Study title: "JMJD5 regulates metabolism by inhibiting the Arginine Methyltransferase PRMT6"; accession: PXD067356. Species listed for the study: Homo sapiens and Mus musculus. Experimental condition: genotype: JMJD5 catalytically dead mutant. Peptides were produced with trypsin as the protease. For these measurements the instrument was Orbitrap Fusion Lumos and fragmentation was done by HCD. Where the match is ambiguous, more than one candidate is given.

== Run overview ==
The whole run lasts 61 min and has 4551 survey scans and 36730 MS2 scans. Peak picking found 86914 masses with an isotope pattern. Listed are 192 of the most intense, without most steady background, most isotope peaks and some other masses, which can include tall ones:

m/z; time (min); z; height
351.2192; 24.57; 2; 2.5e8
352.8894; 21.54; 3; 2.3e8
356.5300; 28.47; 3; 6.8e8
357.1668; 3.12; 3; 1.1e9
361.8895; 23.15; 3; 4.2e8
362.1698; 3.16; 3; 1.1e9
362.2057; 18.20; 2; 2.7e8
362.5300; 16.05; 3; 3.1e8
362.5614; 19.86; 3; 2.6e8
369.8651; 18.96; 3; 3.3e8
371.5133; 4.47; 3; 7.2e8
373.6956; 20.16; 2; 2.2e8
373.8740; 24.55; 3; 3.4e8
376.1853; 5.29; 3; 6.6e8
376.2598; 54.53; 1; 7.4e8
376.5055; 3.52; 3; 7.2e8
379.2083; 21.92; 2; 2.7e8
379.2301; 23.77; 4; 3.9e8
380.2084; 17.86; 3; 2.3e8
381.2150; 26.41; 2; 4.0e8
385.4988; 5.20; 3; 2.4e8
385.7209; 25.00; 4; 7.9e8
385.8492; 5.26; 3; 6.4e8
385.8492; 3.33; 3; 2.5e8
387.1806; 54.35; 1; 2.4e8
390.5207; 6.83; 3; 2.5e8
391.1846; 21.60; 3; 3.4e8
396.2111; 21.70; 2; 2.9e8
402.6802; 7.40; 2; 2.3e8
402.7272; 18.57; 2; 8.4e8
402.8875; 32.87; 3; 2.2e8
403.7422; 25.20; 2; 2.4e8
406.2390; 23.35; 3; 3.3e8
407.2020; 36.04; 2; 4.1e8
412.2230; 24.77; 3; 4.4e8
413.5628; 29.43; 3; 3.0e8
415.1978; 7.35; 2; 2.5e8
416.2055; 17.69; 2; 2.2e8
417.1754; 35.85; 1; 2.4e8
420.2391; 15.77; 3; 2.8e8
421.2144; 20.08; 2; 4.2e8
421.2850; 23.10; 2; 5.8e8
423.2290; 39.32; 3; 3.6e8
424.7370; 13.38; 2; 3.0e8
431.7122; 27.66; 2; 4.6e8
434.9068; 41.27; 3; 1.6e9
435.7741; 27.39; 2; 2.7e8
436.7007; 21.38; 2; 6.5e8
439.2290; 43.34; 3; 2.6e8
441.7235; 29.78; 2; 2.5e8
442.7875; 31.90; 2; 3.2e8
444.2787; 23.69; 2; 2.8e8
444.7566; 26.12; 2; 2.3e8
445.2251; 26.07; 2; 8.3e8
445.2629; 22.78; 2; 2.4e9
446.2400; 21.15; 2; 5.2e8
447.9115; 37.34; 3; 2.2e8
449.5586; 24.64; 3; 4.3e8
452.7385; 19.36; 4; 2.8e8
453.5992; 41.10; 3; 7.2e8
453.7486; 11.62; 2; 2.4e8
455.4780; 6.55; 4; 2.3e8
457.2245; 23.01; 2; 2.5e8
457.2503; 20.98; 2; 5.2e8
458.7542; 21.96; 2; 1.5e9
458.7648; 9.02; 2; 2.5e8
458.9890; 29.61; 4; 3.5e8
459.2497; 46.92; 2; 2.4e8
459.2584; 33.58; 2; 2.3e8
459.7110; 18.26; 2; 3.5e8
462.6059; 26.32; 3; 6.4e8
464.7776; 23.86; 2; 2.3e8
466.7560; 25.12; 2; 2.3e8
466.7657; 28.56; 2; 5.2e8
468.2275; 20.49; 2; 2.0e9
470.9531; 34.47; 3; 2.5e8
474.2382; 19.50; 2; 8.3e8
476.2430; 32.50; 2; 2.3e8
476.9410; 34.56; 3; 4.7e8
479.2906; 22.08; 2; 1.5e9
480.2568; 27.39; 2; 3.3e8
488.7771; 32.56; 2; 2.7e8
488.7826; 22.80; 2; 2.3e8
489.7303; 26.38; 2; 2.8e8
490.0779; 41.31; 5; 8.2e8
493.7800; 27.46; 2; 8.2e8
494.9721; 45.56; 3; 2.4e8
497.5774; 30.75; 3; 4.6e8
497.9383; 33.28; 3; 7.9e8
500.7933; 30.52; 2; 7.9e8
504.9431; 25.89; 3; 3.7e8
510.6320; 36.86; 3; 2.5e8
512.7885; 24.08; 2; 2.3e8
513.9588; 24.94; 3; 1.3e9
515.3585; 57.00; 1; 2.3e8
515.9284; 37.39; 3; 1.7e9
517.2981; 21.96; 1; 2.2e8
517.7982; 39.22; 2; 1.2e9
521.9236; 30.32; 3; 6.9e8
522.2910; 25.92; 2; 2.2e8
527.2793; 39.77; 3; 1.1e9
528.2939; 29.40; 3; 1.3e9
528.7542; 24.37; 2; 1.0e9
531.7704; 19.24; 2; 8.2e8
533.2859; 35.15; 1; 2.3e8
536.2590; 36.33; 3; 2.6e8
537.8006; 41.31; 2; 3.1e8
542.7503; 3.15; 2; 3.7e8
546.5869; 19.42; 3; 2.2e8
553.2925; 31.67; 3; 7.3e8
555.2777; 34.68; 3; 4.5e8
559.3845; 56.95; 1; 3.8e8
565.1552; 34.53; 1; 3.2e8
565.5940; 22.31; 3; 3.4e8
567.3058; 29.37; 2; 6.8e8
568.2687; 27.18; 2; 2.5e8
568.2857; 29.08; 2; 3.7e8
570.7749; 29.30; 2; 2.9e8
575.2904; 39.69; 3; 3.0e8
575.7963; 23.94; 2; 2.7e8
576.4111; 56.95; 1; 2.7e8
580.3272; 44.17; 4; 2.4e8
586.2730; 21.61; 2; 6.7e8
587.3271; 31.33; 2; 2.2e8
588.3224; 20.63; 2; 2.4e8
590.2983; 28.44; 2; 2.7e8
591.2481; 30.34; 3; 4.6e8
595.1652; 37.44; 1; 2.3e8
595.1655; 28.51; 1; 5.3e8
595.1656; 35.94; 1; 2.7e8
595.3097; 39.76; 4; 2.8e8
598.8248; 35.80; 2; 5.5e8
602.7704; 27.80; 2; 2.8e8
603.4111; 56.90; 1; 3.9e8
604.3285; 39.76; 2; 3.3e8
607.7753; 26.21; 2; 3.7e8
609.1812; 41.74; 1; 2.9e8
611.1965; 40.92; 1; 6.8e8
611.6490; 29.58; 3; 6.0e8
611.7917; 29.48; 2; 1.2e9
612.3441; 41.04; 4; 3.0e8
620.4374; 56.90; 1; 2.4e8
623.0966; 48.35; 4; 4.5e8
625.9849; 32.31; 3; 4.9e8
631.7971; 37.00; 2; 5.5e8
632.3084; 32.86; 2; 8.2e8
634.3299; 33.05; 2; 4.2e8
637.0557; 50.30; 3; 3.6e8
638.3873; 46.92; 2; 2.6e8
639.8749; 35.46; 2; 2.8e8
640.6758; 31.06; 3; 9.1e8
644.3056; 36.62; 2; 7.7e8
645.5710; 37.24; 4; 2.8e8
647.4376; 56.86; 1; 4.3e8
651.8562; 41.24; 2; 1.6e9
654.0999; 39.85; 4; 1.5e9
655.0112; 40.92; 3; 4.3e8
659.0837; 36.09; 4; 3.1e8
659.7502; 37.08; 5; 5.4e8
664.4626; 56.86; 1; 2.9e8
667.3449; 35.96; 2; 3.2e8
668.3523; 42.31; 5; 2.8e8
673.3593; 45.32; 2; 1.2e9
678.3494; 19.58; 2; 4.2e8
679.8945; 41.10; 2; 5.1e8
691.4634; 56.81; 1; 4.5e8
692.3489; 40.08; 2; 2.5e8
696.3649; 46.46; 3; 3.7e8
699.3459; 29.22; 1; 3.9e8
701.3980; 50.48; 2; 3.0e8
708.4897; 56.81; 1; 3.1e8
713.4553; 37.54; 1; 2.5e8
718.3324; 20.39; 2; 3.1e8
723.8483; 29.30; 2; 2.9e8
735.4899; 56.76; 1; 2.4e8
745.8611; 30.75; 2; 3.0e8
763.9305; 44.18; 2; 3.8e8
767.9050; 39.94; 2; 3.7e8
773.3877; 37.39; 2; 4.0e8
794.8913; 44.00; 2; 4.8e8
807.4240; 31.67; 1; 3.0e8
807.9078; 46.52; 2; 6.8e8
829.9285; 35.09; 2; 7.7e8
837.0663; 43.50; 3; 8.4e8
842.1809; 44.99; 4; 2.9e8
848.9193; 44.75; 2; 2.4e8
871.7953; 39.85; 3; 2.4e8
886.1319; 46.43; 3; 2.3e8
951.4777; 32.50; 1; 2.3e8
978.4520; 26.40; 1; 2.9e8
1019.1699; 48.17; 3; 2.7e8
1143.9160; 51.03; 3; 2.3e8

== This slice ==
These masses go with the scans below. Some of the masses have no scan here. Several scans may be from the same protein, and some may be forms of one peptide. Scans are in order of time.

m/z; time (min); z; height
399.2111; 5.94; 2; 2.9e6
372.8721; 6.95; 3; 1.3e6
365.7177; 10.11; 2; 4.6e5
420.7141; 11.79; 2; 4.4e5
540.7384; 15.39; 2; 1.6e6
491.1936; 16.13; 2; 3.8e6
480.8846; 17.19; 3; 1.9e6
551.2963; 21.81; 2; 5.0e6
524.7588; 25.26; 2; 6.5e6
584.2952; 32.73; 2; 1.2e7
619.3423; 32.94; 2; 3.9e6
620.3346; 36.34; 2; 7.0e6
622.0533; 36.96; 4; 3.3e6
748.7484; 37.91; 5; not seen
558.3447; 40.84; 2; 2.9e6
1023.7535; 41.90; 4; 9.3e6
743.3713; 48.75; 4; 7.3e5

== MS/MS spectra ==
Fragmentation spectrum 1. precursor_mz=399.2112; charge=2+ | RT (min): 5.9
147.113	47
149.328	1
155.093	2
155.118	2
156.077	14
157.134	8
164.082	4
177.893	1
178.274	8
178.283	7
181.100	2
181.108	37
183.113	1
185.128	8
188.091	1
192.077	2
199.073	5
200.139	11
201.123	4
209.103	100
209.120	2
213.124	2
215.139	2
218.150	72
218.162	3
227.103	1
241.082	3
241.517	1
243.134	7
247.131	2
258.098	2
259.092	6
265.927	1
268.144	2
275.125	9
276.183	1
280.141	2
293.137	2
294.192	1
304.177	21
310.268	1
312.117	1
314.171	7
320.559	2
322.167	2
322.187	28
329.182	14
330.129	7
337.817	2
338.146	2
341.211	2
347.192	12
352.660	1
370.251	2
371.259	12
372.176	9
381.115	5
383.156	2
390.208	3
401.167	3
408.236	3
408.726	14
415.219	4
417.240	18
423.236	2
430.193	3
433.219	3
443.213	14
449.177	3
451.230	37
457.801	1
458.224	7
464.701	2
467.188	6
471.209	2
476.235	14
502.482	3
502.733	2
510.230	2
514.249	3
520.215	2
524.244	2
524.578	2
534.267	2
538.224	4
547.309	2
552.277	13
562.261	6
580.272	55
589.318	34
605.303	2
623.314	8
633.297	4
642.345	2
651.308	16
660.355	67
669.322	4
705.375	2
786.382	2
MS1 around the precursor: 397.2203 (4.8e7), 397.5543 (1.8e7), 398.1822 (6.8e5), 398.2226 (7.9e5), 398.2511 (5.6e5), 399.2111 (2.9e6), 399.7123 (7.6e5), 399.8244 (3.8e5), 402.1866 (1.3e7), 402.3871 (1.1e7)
Candidate sequences:
- HAIEEAK (almost certain)
Fragment ions:
y1	147.113
y2	218.150
y3	347.192
y4	476.235
y5	589.318
y6	660.355
b2	209.103
b3	322.187
b4	451.230
b5	580.272
b6	651.308
y2-H2O	200.139
y2-NH3	201.123
y3-H2O	329.182
y4-H2O	458.224
y6-H2O	642.345
y6-NH3^2+	322.167
b3-H2O	304.177
b4-H2O	433.219
b5-H2O	562.261
b6-H2O	633.297
a2	181.108
a3	294.192
a4	423.236
a5	552.277
a6	623.314
precursor-H2O^2+	390.208
internal-AI-CO	157.134
internal-AI	185.128
internal-IE-CO	215.139
internal-EE-H2O	241.082
internal-IE	243.134
internal-EE	259.092
internal-EEA-H2O	312.117
internal-AIE	314.171
internal-EEA	330.129
internal-IEE	372.176
internal-AIEE	443.213

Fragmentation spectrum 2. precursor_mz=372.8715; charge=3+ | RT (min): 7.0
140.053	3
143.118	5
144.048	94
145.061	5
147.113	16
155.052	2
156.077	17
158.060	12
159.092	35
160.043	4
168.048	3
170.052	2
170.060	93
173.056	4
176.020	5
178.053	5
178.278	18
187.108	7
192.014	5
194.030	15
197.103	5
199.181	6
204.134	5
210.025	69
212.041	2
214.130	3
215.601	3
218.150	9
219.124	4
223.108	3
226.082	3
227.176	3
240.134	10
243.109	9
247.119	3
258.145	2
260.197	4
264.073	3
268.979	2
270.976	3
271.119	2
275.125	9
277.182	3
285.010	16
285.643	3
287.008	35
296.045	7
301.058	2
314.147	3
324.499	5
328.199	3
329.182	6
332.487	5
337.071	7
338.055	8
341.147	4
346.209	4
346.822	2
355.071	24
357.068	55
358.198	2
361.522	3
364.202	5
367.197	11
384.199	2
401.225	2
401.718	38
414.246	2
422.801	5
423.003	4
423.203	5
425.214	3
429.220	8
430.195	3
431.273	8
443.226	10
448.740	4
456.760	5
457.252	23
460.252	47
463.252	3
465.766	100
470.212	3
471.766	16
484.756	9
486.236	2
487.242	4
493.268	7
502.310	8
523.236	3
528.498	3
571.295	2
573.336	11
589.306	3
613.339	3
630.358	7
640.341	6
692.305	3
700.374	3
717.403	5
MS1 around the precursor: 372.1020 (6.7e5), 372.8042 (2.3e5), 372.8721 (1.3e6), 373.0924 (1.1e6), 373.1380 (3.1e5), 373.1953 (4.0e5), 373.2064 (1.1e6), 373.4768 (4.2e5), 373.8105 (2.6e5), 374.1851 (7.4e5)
Candidate sequences:
- WGRSQAARGK (almost certain)
Fragment ions:
y1	147.113
y2	204.134
y4	431.273
y5	502.310
y7	717.403
y9^2+	465.766
b4	487.242
y2-NH3	187.108
y4-NH3	414.246
y6-NH3	613.339
y7-NH3	700.374
y9-H2O^2+	456.760
y9-NH3^2+	457.252
b4-NH3	470.212
precursor-NH3^3+	367.197
internal-GRSQ	429.220
Imm-W	159.092

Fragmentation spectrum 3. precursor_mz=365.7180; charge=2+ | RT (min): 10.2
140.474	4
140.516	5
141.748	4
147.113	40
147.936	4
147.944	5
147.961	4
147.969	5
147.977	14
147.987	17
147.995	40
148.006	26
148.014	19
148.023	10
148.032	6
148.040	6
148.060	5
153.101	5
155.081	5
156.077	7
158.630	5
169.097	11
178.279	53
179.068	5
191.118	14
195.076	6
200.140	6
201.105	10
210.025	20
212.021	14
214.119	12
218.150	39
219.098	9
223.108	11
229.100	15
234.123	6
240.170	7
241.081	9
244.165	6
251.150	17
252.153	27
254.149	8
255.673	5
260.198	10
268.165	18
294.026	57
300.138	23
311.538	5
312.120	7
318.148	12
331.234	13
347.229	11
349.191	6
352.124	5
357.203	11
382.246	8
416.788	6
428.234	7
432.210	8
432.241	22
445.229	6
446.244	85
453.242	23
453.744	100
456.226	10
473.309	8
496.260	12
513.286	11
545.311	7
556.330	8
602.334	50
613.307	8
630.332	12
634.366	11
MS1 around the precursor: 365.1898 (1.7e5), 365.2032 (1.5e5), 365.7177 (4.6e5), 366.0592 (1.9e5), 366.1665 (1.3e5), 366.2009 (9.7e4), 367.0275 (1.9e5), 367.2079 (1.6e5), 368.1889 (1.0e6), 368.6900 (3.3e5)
Candidate sequences:
- KGVPMAK (almost certain)
Fragment ions:
y1	147.113
y2	218.150
y3	349.191
y4	446.244
y5	545.311
y6	602.334
b4	382.246
b5	513.286
y2-H2O	200.140
y4-H2O	428.234
b2-NH3	169.097
b3-NH3	268.165
b5-NH3	496.260
precursor-NH3^2+	357.203
internal-GVP	254.149
internal-PMA	300.138

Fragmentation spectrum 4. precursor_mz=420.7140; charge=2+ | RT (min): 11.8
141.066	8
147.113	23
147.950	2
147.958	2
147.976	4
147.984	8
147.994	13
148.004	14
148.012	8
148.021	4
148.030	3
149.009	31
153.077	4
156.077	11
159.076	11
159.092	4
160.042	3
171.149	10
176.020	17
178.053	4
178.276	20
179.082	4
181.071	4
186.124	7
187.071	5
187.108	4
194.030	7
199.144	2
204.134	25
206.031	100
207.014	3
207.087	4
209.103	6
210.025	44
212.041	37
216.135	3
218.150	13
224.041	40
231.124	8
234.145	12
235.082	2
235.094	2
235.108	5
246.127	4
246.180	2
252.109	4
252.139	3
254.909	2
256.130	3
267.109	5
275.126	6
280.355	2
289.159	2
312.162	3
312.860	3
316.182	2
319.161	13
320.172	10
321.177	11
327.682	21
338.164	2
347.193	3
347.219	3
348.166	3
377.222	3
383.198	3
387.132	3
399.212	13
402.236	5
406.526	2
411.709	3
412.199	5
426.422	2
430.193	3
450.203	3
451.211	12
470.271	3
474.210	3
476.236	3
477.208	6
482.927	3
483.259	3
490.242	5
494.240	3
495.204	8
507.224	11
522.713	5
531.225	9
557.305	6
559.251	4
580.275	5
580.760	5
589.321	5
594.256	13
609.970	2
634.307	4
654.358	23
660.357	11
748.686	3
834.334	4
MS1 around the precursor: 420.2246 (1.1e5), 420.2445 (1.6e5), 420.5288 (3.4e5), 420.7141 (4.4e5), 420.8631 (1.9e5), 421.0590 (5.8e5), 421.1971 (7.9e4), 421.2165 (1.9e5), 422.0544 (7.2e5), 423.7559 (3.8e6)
Candidate sequences:
- [Carbamyl]-HAIEEAK (about even)
Fragment ions:
y1	147.113
y2	218.150
y3	347.193
y4	476.236
y5	589.321
y6	660.357
b1	181.071
b2	252.109
b4	494.240
a1	153.077
precursor-H2O^2+	411.709
precursor-NH3^2+	412.199

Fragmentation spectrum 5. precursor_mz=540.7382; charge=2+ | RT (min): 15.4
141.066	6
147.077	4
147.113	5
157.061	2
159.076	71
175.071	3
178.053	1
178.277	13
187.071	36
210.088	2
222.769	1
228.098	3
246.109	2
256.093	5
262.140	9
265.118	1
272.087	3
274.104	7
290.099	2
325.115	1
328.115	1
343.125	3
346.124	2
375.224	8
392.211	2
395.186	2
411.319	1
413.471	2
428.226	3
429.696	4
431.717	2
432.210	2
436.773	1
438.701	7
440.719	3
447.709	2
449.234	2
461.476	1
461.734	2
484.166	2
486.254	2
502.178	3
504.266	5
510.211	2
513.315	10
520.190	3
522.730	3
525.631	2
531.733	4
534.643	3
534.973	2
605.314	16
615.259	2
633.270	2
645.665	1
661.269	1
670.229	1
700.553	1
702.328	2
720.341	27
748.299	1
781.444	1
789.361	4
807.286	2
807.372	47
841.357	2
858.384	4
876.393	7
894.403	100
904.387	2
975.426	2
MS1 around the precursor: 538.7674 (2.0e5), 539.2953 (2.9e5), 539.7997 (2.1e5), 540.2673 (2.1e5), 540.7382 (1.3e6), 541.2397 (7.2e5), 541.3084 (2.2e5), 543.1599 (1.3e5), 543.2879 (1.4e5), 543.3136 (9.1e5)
Candidate sequences:
- DASSDTELDK (almost certain)
Fragment ions:
y1	147.113
y2	262.140
y3	375.224
y4	504.266
y5	605.314
y6	720.341
y7	807.372
y8	894.403
y8^2+	447.709
b2	187.071
b3	274.104
y4-H2O	486.254
y6-H2O	702.328
y7-H2O	789.361
y7-H2O^2+	395.186
y8-H2O	876.393
y8-H2O^2+	438.701
b3-H2O	256.093
b4-H2O	343.125
a2	159.076
a3	246.109
precursor-H2O^2+	531.733
internal-SS-CO	147.077
internal-SS-H2O	157.061
internal-SS	175.071
internal-SSD-H2O	272.087
internal-SSD	290.099
internal-DTE-H2O	328.115
internal-DTE	346.124

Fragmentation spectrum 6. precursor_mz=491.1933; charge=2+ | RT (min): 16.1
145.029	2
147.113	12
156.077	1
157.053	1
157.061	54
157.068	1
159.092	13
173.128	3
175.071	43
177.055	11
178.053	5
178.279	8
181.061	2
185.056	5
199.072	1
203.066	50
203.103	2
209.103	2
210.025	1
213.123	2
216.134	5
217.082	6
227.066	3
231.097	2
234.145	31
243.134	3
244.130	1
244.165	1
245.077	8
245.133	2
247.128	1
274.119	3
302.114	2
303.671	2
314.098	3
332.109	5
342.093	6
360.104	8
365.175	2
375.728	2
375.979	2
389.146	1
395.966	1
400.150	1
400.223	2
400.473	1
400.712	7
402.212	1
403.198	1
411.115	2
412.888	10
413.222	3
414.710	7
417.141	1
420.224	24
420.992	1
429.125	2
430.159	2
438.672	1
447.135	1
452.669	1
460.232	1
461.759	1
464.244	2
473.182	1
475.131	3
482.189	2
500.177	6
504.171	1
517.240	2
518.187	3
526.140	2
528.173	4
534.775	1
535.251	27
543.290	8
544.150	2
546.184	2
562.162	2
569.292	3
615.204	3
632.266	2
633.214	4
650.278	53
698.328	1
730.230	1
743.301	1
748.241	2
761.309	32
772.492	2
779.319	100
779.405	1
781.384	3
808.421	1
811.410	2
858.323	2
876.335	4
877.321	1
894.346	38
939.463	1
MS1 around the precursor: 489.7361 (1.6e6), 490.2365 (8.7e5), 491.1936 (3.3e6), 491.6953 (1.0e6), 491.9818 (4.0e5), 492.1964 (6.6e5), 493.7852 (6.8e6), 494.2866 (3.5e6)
Candidate sequences:
- SDEDDWSK (almost certain)
Fragment ions:
y1	147.113
y2	234.145
y3	420.224
y4	535.251
y5	650.278
y6	779.319
y7	894.346
b2	203.066
b3	332.109
b4	447.135
b5	562.162
b6	748.241
y2-H2O	216.134
y3-H2O	402.212
y3-NH3	403.198
y4-H2O	517.240
y5-H2O	632.266
y6-H2O	761.309
y7-H2O	876.335
y7-NH3	877.321
y7-H2O^2+	438.672
b2-H2O	185.056
b3-H2O	314.098
b4-H2O	429.125
b5-H2O	544.150
b6-H2O	730.230
a2	175.071
precursor-H2O^2+	482.189
internal-DE-CO	217.082
internal-DE-H2O	227.066
internal-DE	245.077
internal-WS	274.119
internal-DW	302.114
internal-DED-H2O	342.093
internal-DED	360.104
internal-DWS	389.146
internal-DDW	417.141
internal-DEDD	475.131
internal-DDWS	504.171
internal-EDDW	546.184
Imm-W	159.092

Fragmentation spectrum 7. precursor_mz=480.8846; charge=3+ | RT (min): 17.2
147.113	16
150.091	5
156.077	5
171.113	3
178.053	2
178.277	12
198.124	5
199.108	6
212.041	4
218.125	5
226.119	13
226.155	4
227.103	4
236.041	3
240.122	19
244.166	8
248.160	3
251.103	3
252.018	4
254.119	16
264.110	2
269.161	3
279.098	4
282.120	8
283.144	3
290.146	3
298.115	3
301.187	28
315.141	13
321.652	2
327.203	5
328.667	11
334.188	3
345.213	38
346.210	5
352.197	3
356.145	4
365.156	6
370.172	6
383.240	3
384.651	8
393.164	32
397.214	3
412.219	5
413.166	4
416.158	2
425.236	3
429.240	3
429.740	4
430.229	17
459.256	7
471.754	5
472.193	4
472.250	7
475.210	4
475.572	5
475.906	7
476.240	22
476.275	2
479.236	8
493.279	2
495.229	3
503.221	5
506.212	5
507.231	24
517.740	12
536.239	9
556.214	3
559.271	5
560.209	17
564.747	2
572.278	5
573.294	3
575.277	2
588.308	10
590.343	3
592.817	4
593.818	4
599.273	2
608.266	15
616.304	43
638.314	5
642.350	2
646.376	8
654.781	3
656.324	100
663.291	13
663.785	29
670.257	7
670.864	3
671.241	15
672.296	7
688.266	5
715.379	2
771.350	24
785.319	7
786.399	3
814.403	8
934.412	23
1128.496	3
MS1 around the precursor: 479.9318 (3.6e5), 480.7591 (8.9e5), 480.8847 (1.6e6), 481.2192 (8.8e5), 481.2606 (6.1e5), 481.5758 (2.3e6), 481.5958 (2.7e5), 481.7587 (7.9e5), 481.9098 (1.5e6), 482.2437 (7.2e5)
Candidate sequences:
- PQSGHYDPEEGPK (almost certain)
Fragment ions:
y1	147.113
y2	244.166
y3	301.187
y4	430.229
y5	559.271
y6	656.324
y6^2+	328.667
y7	771.350
y8	934.412
y9^2+	536.239
y10	1128.496
y10^2+	564.747
y11^2+	608.266
y12^2+	672.296
b2	226.119
b4	370.172
b5	507.231
b5^2+	254.119
b7	785.319
b7^2+	393.164
b9^2+	506.212
y2-H2O	226.155
y4-H2O	412.219
y6-H2O	638.314
y12-H2O^2+	663.291
y12-NH3^2+	663.785
b7-NH3^2+	384.651
a2	198.124
a5	479.236
precursor-NH3^3+	475.210
internal-PE-CO	199.108
internal-PE	227.103
internal-YD-CO	251.103
internal-SGH-H2O	264.110
internal-YD	279.098
internal-SGH	282.120
internal-PEE	356.145
internal-PEEG	413.166
internal-HYD	416.158

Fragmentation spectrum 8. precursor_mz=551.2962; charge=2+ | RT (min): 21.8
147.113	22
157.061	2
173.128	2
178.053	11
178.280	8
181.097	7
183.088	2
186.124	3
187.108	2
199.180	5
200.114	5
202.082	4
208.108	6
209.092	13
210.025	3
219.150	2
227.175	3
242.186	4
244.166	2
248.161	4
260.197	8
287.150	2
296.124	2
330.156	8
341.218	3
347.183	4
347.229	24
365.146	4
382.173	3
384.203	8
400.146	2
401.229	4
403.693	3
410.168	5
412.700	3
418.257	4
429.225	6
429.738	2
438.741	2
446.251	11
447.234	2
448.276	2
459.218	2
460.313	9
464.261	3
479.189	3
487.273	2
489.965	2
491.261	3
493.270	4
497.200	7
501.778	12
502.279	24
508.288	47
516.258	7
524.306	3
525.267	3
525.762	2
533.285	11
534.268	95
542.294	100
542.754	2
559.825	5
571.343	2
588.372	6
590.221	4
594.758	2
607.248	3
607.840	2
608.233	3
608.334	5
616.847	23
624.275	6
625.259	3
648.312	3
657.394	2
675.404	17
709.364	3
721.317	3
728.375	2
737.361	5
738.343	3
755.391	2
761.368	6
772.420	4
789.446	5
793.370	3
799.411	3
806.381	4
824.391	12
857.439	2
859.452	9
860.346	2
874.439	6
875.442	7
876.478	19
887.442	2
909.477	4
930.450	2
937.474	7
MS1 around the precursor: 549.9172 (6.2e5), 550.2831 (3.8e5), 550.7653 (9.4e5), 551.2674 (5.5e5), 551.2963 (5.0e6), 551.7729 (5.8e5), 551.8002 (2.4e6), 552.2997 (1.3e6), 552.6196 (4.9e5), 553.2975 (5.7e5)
Candidate sequences:
- QPSNSQISIK (almost certain)
Fragment ions:
y1	147.113
y2	260.197
y3	347.229
y4	460.313
y5	588.372
y6	675.404
y7	789.446
y8	876.478
y8^2+	438.741
y9^2+	487.273
y2-H2O	242.186
y5-NH3	571.343
y6-H2O	657.394
y7-NH3	772.420
y8-NH3	859.452
y8-H2O^2+	429.738
b2-H2O	208.108
b2-NH3	209.092
b3-NH3	296.124
b4-NH3	410.168
b5-NH3	497.200
b6-H2O	624.275
b6-NH3	625.259
b7-H2O	737.361
b7-NH3	738.343
b8-H2O	824.391
b9-H2O	937.474
precursor-H2O^2+	542.294

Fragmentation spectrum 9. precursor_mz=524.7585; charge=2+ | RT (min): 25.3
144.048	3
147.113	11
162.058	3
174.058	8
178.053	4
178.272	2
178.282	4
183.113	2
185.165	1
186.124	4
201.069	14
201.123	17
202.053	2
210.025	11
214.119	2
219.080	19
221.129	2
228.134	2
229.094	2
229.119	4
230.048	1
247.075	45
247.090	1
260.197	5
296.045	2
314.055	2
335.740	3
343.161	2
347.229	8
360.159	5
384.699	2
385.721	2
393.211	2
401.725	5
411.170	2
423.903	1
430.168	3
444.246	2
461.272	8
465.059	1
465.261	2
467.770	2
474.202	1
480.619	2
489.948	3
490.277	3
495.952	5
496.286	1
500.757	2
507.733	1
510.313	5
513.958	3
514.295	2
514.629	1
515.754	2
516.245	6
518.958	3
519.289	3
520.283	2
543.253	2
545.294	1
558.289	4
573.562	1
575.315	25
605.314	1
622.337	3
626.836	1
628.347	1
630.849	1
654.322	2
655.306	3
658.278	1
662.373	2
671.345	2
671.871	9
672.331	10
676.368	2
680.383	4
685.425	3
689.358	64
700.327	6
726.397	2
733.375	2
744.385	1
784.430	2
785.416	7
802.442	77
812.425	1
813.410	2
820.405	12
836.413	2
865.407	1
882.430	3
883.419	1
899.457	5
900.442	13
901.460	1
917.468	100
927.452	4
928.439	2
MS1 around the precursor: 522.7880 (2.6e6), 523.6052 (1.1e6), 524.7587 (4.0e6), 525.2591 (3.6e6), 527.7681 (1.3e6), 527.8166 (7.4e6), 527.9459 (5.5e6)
Candidate sequences:
- MDLNNNSLK (almost certain)
Fragment ions:
y1	147.113
y2	260.197
y3	347.229
y4	461.272
y5	575.315
y6	689.358
y7	802.442
y7^2+	401.725
y8	917.468
b2	247.075
b3	360.159
b4	474.202
y4-NH3	444.246
y5-NH3	558.289
y6-H2O	671.345
y6-NH3	672.331
y7-H2O	784.430
y7-NH3	785.416
y7-NH3^2+	393.211
y8-H2O	899.457
y8-NH3	900.442
a2	219.080
precursor-H2O^2+	515.754
precursor-NH3^2+	516.245
internal-SL-H2O	183.113
internal-SL	201.123
internal-LN	228.134
internal-NN	229.094
internal-DL	229.119
internal-DLN	343.161
internal-NNNS	430.168

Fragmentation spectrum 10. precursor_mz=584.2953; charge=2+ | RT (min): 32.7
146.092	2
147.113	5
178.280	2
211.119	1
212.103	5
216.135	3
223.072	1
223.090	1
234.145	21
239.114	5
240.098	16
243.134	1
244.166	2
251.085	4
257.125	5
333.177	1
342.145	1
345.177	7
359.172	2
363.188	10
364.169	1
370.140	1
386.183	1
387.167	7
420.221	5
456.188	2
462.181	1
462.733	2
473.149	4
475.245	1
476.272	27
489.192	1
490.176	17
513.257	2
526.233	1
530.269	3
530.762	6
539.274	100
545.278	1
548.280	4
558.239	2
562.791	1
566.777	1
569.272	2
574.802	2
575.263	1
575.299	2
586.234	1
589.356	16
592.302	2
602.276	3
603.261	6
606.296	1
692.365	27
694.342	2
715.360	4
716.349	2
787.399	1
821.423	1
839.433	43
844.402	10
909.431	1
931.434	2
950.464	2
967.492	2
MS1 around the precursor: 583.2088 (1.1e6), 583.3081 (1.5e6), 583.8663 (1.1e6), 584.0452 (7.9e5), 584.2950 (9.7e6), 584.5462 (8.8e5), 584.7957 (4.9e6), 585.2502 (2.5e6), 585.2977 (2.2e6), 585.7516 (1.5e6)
Candidate sequences: no peptide assigned

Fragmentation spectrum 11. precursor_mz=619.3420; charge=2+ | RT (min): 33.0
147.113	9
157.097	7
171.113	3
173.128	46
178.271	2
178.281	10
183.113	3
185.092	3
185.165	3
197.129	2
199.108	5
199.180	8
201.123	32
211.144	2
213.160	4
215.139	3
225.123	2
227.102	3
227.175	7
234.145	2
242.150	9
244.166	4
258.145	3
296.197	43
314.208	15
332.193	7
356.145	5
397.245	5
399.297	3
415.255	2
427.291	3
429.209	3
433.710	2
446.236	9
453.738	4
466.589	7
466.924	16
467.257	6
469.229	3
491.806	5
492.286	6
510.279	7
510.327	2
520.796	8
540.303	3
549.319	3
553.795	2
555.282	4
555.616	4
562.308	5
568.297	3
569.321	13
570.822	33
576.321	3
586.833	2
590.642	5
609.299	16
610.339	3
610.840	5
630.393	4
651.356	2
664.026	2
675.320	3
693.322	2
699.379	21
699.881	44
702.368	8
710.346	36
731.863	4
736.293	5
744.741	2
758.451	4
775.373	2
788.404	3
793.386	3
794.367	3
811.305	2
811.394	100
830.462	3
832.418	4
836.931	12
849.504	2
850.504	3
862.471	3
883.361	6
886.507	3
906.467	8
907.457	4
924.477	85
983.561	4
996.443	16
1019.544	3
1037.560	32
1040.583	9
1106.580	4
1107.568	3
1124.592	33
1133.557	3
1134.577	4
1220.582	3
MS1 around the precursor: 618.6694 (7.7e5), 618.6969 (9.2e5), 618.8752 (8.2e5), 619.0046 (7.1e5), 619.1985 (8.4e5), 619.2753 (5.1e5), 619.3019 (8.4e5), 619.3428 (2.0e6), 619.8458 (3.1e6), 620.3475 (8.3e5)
Candidate sequences:
- ISILTTYNGQK (almost certain)
Fragment ions:
y1	147.113
y3	332.193
y4	446.236
y5	609.299
y6	710.346
y7	811.394
y8	924.477
y9	1037.560
y10	1124.592
b2	201.123
b3	314.208
b4	427.291
y2-NH3	258.145
y4-NH3	429.209
y6-NH3	693.322
y7-H2O	793.386
y7-NH3	794.367
y8-H2O	906.467
y8-NH3	907.457
y8-H2O^2+	453.738
y9-H2O	1019.544
y9-H2O^2+	510.279
y10-H2O	1106.580
y10-NH3	1107.568
y10-H2O^2+	553.795
b2-H2O	183.113
b3-H2O	296.197
b5-H2O	510.327
a2	173.128
a4	399.297
precursor-H2O^2+	610.339
internal-LT-H2O	197.129
internal-IL-CO	199.180
internal-LT	215.139
internal-IL	227.175
internal-SILT	415.255

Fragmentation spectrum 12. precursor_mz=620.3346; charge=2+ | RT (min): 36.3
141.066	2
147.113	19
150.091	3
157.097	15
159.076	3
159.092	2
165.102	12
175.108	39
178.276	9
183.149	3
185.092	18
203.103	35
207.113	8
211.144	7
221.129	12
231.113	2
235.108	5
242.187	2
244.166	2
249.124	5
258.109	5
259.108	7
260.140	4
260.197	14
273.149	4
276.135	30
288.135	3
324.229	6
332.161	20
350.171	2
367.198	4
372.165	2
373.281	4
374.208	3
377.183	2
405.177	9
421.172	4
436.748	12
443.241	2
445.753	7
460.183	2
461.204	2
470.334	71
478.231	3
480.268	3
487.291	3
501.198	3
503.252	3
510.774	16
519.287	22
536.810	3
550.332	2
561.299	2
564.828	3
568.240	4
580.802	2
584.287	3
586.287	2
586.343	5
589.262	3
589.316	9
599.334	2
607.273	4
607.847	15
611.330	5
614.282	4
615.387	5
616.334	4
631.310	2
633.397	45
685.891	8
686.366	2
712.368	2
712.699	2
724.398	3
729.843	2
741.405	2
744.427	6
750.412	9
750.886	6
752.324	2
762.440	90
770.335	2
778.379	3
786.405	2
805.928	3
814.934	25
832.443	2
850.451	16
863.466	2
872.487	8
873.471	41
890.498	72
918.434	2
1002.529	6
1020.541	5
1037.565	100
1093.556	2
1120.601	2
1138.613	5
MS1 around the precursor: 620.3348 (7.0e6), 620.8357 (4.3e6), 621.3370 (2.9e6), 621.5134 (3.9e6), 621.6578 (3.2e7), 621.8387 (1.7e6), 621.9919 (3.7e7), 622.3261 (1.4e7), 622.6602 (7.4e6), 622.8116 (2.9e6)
Candidate sequences:
- TTFQEYPLIK (almost certain)
Fragment ions:
y1	147.113
y2	260.197
y3	373.281
y4	470.334
y5	633.397
y6	762.440
y7	890.498
y7^2+	445.753
y8	1037.565
y8^2+	519.287
y9	1138.613
b2	203.103
b3	350.171
b4	478.231
b5	607.273
b6	770.335
b9	1093.556
y2-H2O	242.187
y6-H2O	744.427
y7-H2O	872.487
y7-NH3	873.471
y7-H2O^2+	436.748
y8-NH3	1020.541
y8-NH3^2+	510.774
y9-H2O	1120.601
y9-NH3^2+	561.299
b2-H2O	185.092
b3-H2O	332.161
b4-NH3	461.204
b5-H2O	589.262
b6-H2O	752.324
a2	175.108
precursor-H2O^2+	611.330
internal-PL-CO	183.149
internal-PL	211.144
internal-TF-CO	221.129
internal-TF-H2O	231.113
internal-TF	249.124
internal-QE	258.109
internal-FQ	276.135
internal-PLI	324.229
internal-YPL	374.208
internal-TFQ	377.183
internal-FQE	405.177
internal-QEY	421.172
internal-YPLI	487.291
internal-EYPL	503.252
internal-FQEY	568.240

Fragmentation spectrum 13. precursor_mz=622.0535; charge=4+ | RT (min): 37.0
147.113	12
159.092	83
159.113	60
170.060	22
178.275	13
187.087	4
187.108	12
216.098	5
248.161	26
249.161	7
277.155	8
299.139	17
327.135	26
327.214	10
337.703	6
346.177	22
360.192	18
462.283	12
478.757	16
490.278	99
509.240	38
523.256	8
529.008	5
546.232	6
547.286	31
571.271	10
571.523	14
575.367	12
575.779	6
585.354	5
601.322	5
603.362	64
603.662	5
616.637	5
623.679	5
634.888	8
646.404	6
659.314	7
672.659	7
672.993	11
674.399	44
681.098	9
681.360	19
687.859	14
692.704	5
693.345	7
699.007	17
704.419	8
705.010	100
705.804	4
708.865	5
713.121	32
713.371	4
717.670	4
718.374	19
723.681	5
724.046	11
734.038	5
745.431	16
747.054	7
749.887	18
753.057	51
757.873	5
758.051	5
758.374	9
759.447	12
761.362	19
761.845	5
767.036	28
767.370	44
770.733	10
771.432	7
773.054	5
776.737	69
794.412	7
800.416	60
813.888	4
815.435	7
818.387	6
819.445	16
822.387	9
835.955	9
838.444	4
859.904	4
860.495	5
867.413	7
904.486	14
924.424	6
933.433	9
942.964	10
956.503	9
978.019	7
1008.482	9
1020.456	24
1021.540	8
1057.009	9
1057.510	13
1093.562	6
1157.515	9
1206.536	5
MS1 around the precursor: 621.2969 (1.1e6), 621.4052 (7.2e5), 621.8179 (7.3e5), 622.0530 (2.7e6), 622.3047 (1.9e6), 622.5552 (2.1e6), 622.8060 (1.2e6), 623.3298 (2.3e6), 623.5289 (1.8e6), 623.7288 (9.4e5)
Candidate sequences:
- SVWPMNTSRFADHHDLLTETK (almost certain)
Fragment ions:
y1	147.113
y2	248.161
y6	704.419
y7	819.445
y8	956.503
y8^2+	478.757
y9	1093.562
y9^2+	547.286
y16^2+	942.964
y17^2+	1008.482
y17^3+	672.659
y18^2+	1057.009
y18^3+	705.010
y18^4+	529.008
y19^3+	767.036
b2	187.108
a2	159.113
Imm-W	159.092
y17^3+ iso1	672.993
y19^3+ iso1	767.370
y18^2+ iso1	1057.510

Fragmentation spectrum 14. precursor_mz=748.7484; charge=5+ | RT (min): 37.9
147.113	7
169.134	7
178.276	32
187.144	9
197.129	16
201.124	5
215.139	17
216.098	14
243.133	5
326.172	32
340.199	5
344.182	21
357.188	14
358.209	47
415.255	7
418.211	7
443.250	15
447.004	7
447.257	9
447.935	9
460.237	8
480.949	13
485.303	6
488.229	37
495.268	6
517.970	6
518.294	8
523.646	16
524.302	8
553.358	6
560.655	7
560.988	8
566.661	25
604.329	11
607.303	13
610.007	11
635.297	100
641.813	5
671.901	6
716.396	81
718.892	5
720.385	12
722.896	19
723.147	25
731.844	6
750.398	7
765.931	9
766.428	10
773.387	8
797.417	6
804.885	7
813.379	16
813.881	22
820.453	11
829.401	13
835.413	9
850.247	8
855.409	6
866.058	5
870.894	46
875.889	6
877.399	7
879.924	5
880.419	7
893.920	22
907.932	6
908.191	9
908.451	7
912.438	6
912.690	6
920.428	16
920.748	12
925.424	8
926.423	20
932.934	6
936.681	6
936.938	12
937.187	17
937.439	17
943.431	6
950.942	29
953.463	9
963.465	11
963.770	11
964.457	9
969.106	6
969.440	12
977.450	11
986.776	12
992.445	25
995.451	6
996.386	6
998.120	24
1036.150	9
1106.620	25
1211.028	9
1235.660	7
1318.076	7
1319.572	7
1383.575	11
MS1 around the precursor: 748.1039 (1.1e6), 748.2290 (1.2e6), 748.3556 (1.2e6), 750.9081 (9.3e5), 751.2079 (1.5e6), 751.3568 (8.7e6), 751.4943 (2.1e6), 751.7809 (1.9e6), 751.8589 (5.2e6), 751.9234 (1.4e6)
Candidate sequences:
- RAEMFLSQFNRYNENVDYC[Carbamidomethyl]RYPEYVHPNK (almost certain)
Fragment ions:
y1	147.113
y3	358.209
y4	495.268
y11^2+	731.844
y12^2+	813.379
y13^2+	870.894
y14^2+	920.428
y15^2+	977.450
y20^3+	877.399
y21^3+	926.423
y22^3+	969.106
y23^3+	998.120
b3	357.188
b4	488.229
b5	635.297
b7	835.413
b7^2+	418.211
b8	963.465
b13^2+	829.401
b14^2+	893.920
b15^2+	950.942
y3-H2O	340.199
b19-NH3^2+	1211.028
a4	460.237
a5	607.303
y12^2+ iso1	813.881
y22^3+ iso1	969.440

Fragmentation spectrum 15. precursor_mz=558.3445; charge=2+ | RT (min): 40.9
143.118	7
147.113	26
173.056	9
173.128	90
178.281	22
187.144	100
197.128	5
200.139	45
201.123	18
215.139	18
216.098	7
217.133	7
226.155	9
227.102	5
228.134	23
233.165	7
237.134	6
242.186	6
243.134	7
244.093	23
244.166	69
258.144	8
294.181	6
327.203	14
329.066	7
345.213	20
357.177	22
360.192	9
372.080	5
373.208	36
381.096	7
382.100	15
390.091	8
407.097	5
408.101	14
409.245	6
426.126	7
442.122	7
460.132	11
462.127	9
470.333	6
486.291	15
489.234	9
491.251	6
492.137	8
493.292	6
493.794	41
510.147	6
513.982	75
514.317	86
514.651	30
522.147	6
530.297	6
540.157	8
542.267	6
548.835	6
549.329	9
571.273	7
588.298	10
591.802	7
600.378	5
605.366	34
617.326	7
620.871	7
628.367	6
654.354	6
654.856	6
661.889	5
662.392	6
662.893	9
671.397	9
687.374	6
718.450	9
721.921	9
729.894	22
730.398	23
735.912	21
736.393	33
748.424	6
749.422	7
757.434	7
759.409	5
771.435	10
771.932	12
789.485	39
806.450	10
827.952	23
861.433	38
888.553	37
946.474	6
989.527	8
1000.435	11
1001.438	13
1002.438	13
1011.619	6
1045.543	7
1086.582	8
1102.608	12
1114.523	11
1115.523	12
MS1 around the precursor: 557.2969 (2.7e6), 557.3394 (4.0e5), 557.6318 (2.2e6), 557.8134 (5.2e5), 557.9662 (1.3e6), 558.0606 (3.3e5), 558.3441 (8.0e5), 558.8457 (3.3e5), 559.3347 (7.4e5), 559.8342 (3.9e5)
Candidate sequences: no peptide assigned

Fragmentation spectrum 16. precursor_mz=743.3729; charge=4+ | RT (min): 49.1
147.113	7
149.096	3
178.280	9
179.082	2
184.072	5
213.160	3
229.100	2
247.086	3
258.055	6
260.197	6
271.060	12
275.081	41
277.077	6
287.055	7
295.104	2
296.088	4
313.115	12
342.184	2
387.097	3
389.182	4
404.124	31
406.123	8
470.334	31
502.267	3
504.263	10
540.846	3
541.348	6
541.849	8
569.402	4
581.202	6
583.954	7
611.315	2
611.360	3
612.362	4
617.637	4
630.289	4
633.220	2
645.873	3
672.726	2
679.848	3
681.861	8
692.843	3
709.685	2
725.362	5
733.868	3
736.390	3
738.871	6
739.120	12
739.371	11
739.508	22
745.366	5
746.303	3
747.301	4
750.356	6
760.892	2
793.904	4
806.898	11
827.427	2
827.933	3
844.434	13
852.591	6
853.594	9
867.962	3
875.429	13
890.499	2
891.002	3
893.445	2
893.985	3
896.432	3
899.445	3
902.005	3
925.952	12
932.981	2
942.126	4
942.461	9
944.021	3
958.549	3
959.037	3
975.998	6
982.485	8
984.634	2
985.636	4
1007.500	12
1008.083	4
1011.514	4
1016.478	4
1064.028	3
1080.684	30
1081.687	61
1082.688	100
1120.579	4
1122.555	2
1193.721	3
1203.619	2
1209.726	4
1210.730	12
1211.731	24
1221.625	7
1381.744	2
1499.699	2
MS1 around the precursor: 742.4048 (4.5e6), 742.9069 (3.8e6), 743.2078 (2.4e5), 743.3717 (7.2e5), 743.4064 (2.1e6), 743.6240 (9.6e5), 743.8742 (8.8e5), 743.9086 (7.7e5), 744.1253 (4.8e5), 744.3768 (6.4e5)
Candidate sequences:
- NMRETLVYLTHLDYVDTERIMTEK (almost certain)
Fragment ions:
y1	147.113
y8^2+	504.263
y9	1122.555
y11^2+	692.843
y12	1499.699
y12^2+	750.356
y13^2+	806.898
y15^2+	925.952
y15^3+	617.637
y17^2+	1064.028
y17^3+	709.685
b6	745.366
b7	844.434
b8	1007.500
b9	1120.579
b10	1221.625
b10^2+	611.315
b11^2+	679.848
b12^2+	736.390
b13^2+	793.904
b14^2+	875.429
b14^3+	583.954
b16^2+	982.485
b23^3+	942.126
b10-H2O	1203.619
precursor-H2O^4+	738.871
precursor-NH3^4+	739.120
precursor-NH3^4+ iso1	739.371
b23^3+ iso1	942.461
Further peaks fit a co-eluting peptide: NC[Carbamidomethyl]EPMIGLVPILK (2+), giving y2 260.197, b2 275.081, b3 404.124, y4 470.334, y5 569.402, y7 739.508, y8 852.591, y10 1080.684, y11 1209.726

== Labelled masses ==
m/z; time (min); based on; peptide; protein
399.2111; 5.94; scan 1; HAIEEAK; CCNL2
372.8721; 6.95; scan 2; WGRSQAARGK; RBM22
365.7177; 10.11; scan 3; KGVPMAK; MRPS35
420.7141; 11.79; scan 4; [Carbamyl]-HAIEEAK (only a guess); CCNL2, if the peptide is right
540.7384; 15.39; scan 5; DASSDTELDK; ZFPM2
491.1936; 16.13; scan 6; SDEDDWSK; DDX3X (or a close relative)
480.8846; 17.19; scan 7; PQSGHYDPEEGPK; MEIOC
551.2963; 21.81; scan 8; QPSNSQISIK; MEIOC
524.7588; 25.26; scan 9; MDLNNNSLK; ZFPM2
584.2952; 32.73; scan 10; unlabelled; -
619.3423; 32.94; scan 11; ISILTTYNGQK; AQR
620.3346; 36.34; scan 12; TTFQEYPLIK; MEIOC
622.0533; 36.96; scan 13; SVWPMNTSRFADHHDLLTETK; MEIOC
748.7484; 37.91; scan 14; RAEMFLSQFNRYNENVDYC[Carbamidomethyl]RYPEYVHPNK; MEIOC
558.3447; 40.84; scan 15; unlabelled; -
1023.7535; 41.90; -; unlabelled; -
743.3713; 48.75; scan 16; NMRETLVYLTHLDYVDTERIMTEK; XPO1

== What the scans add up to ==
- Scans 5 and 9: 2 peptides of Zinc finger protein ZFPM2 (ZFPM2, Q8WW38). These scans cover residues 133-141 and 431-440 of its 1151 residues.
- Scans 7, 8, 12, 13 and 14: 5 peptides of Meiosis-specific coiled-coil domain-containing protein MEIOC (MEIOC, A2RUB1). These scans cover residues 109-118, 163-183, 258-267, 308-336 and 612-624 of its 952 residues.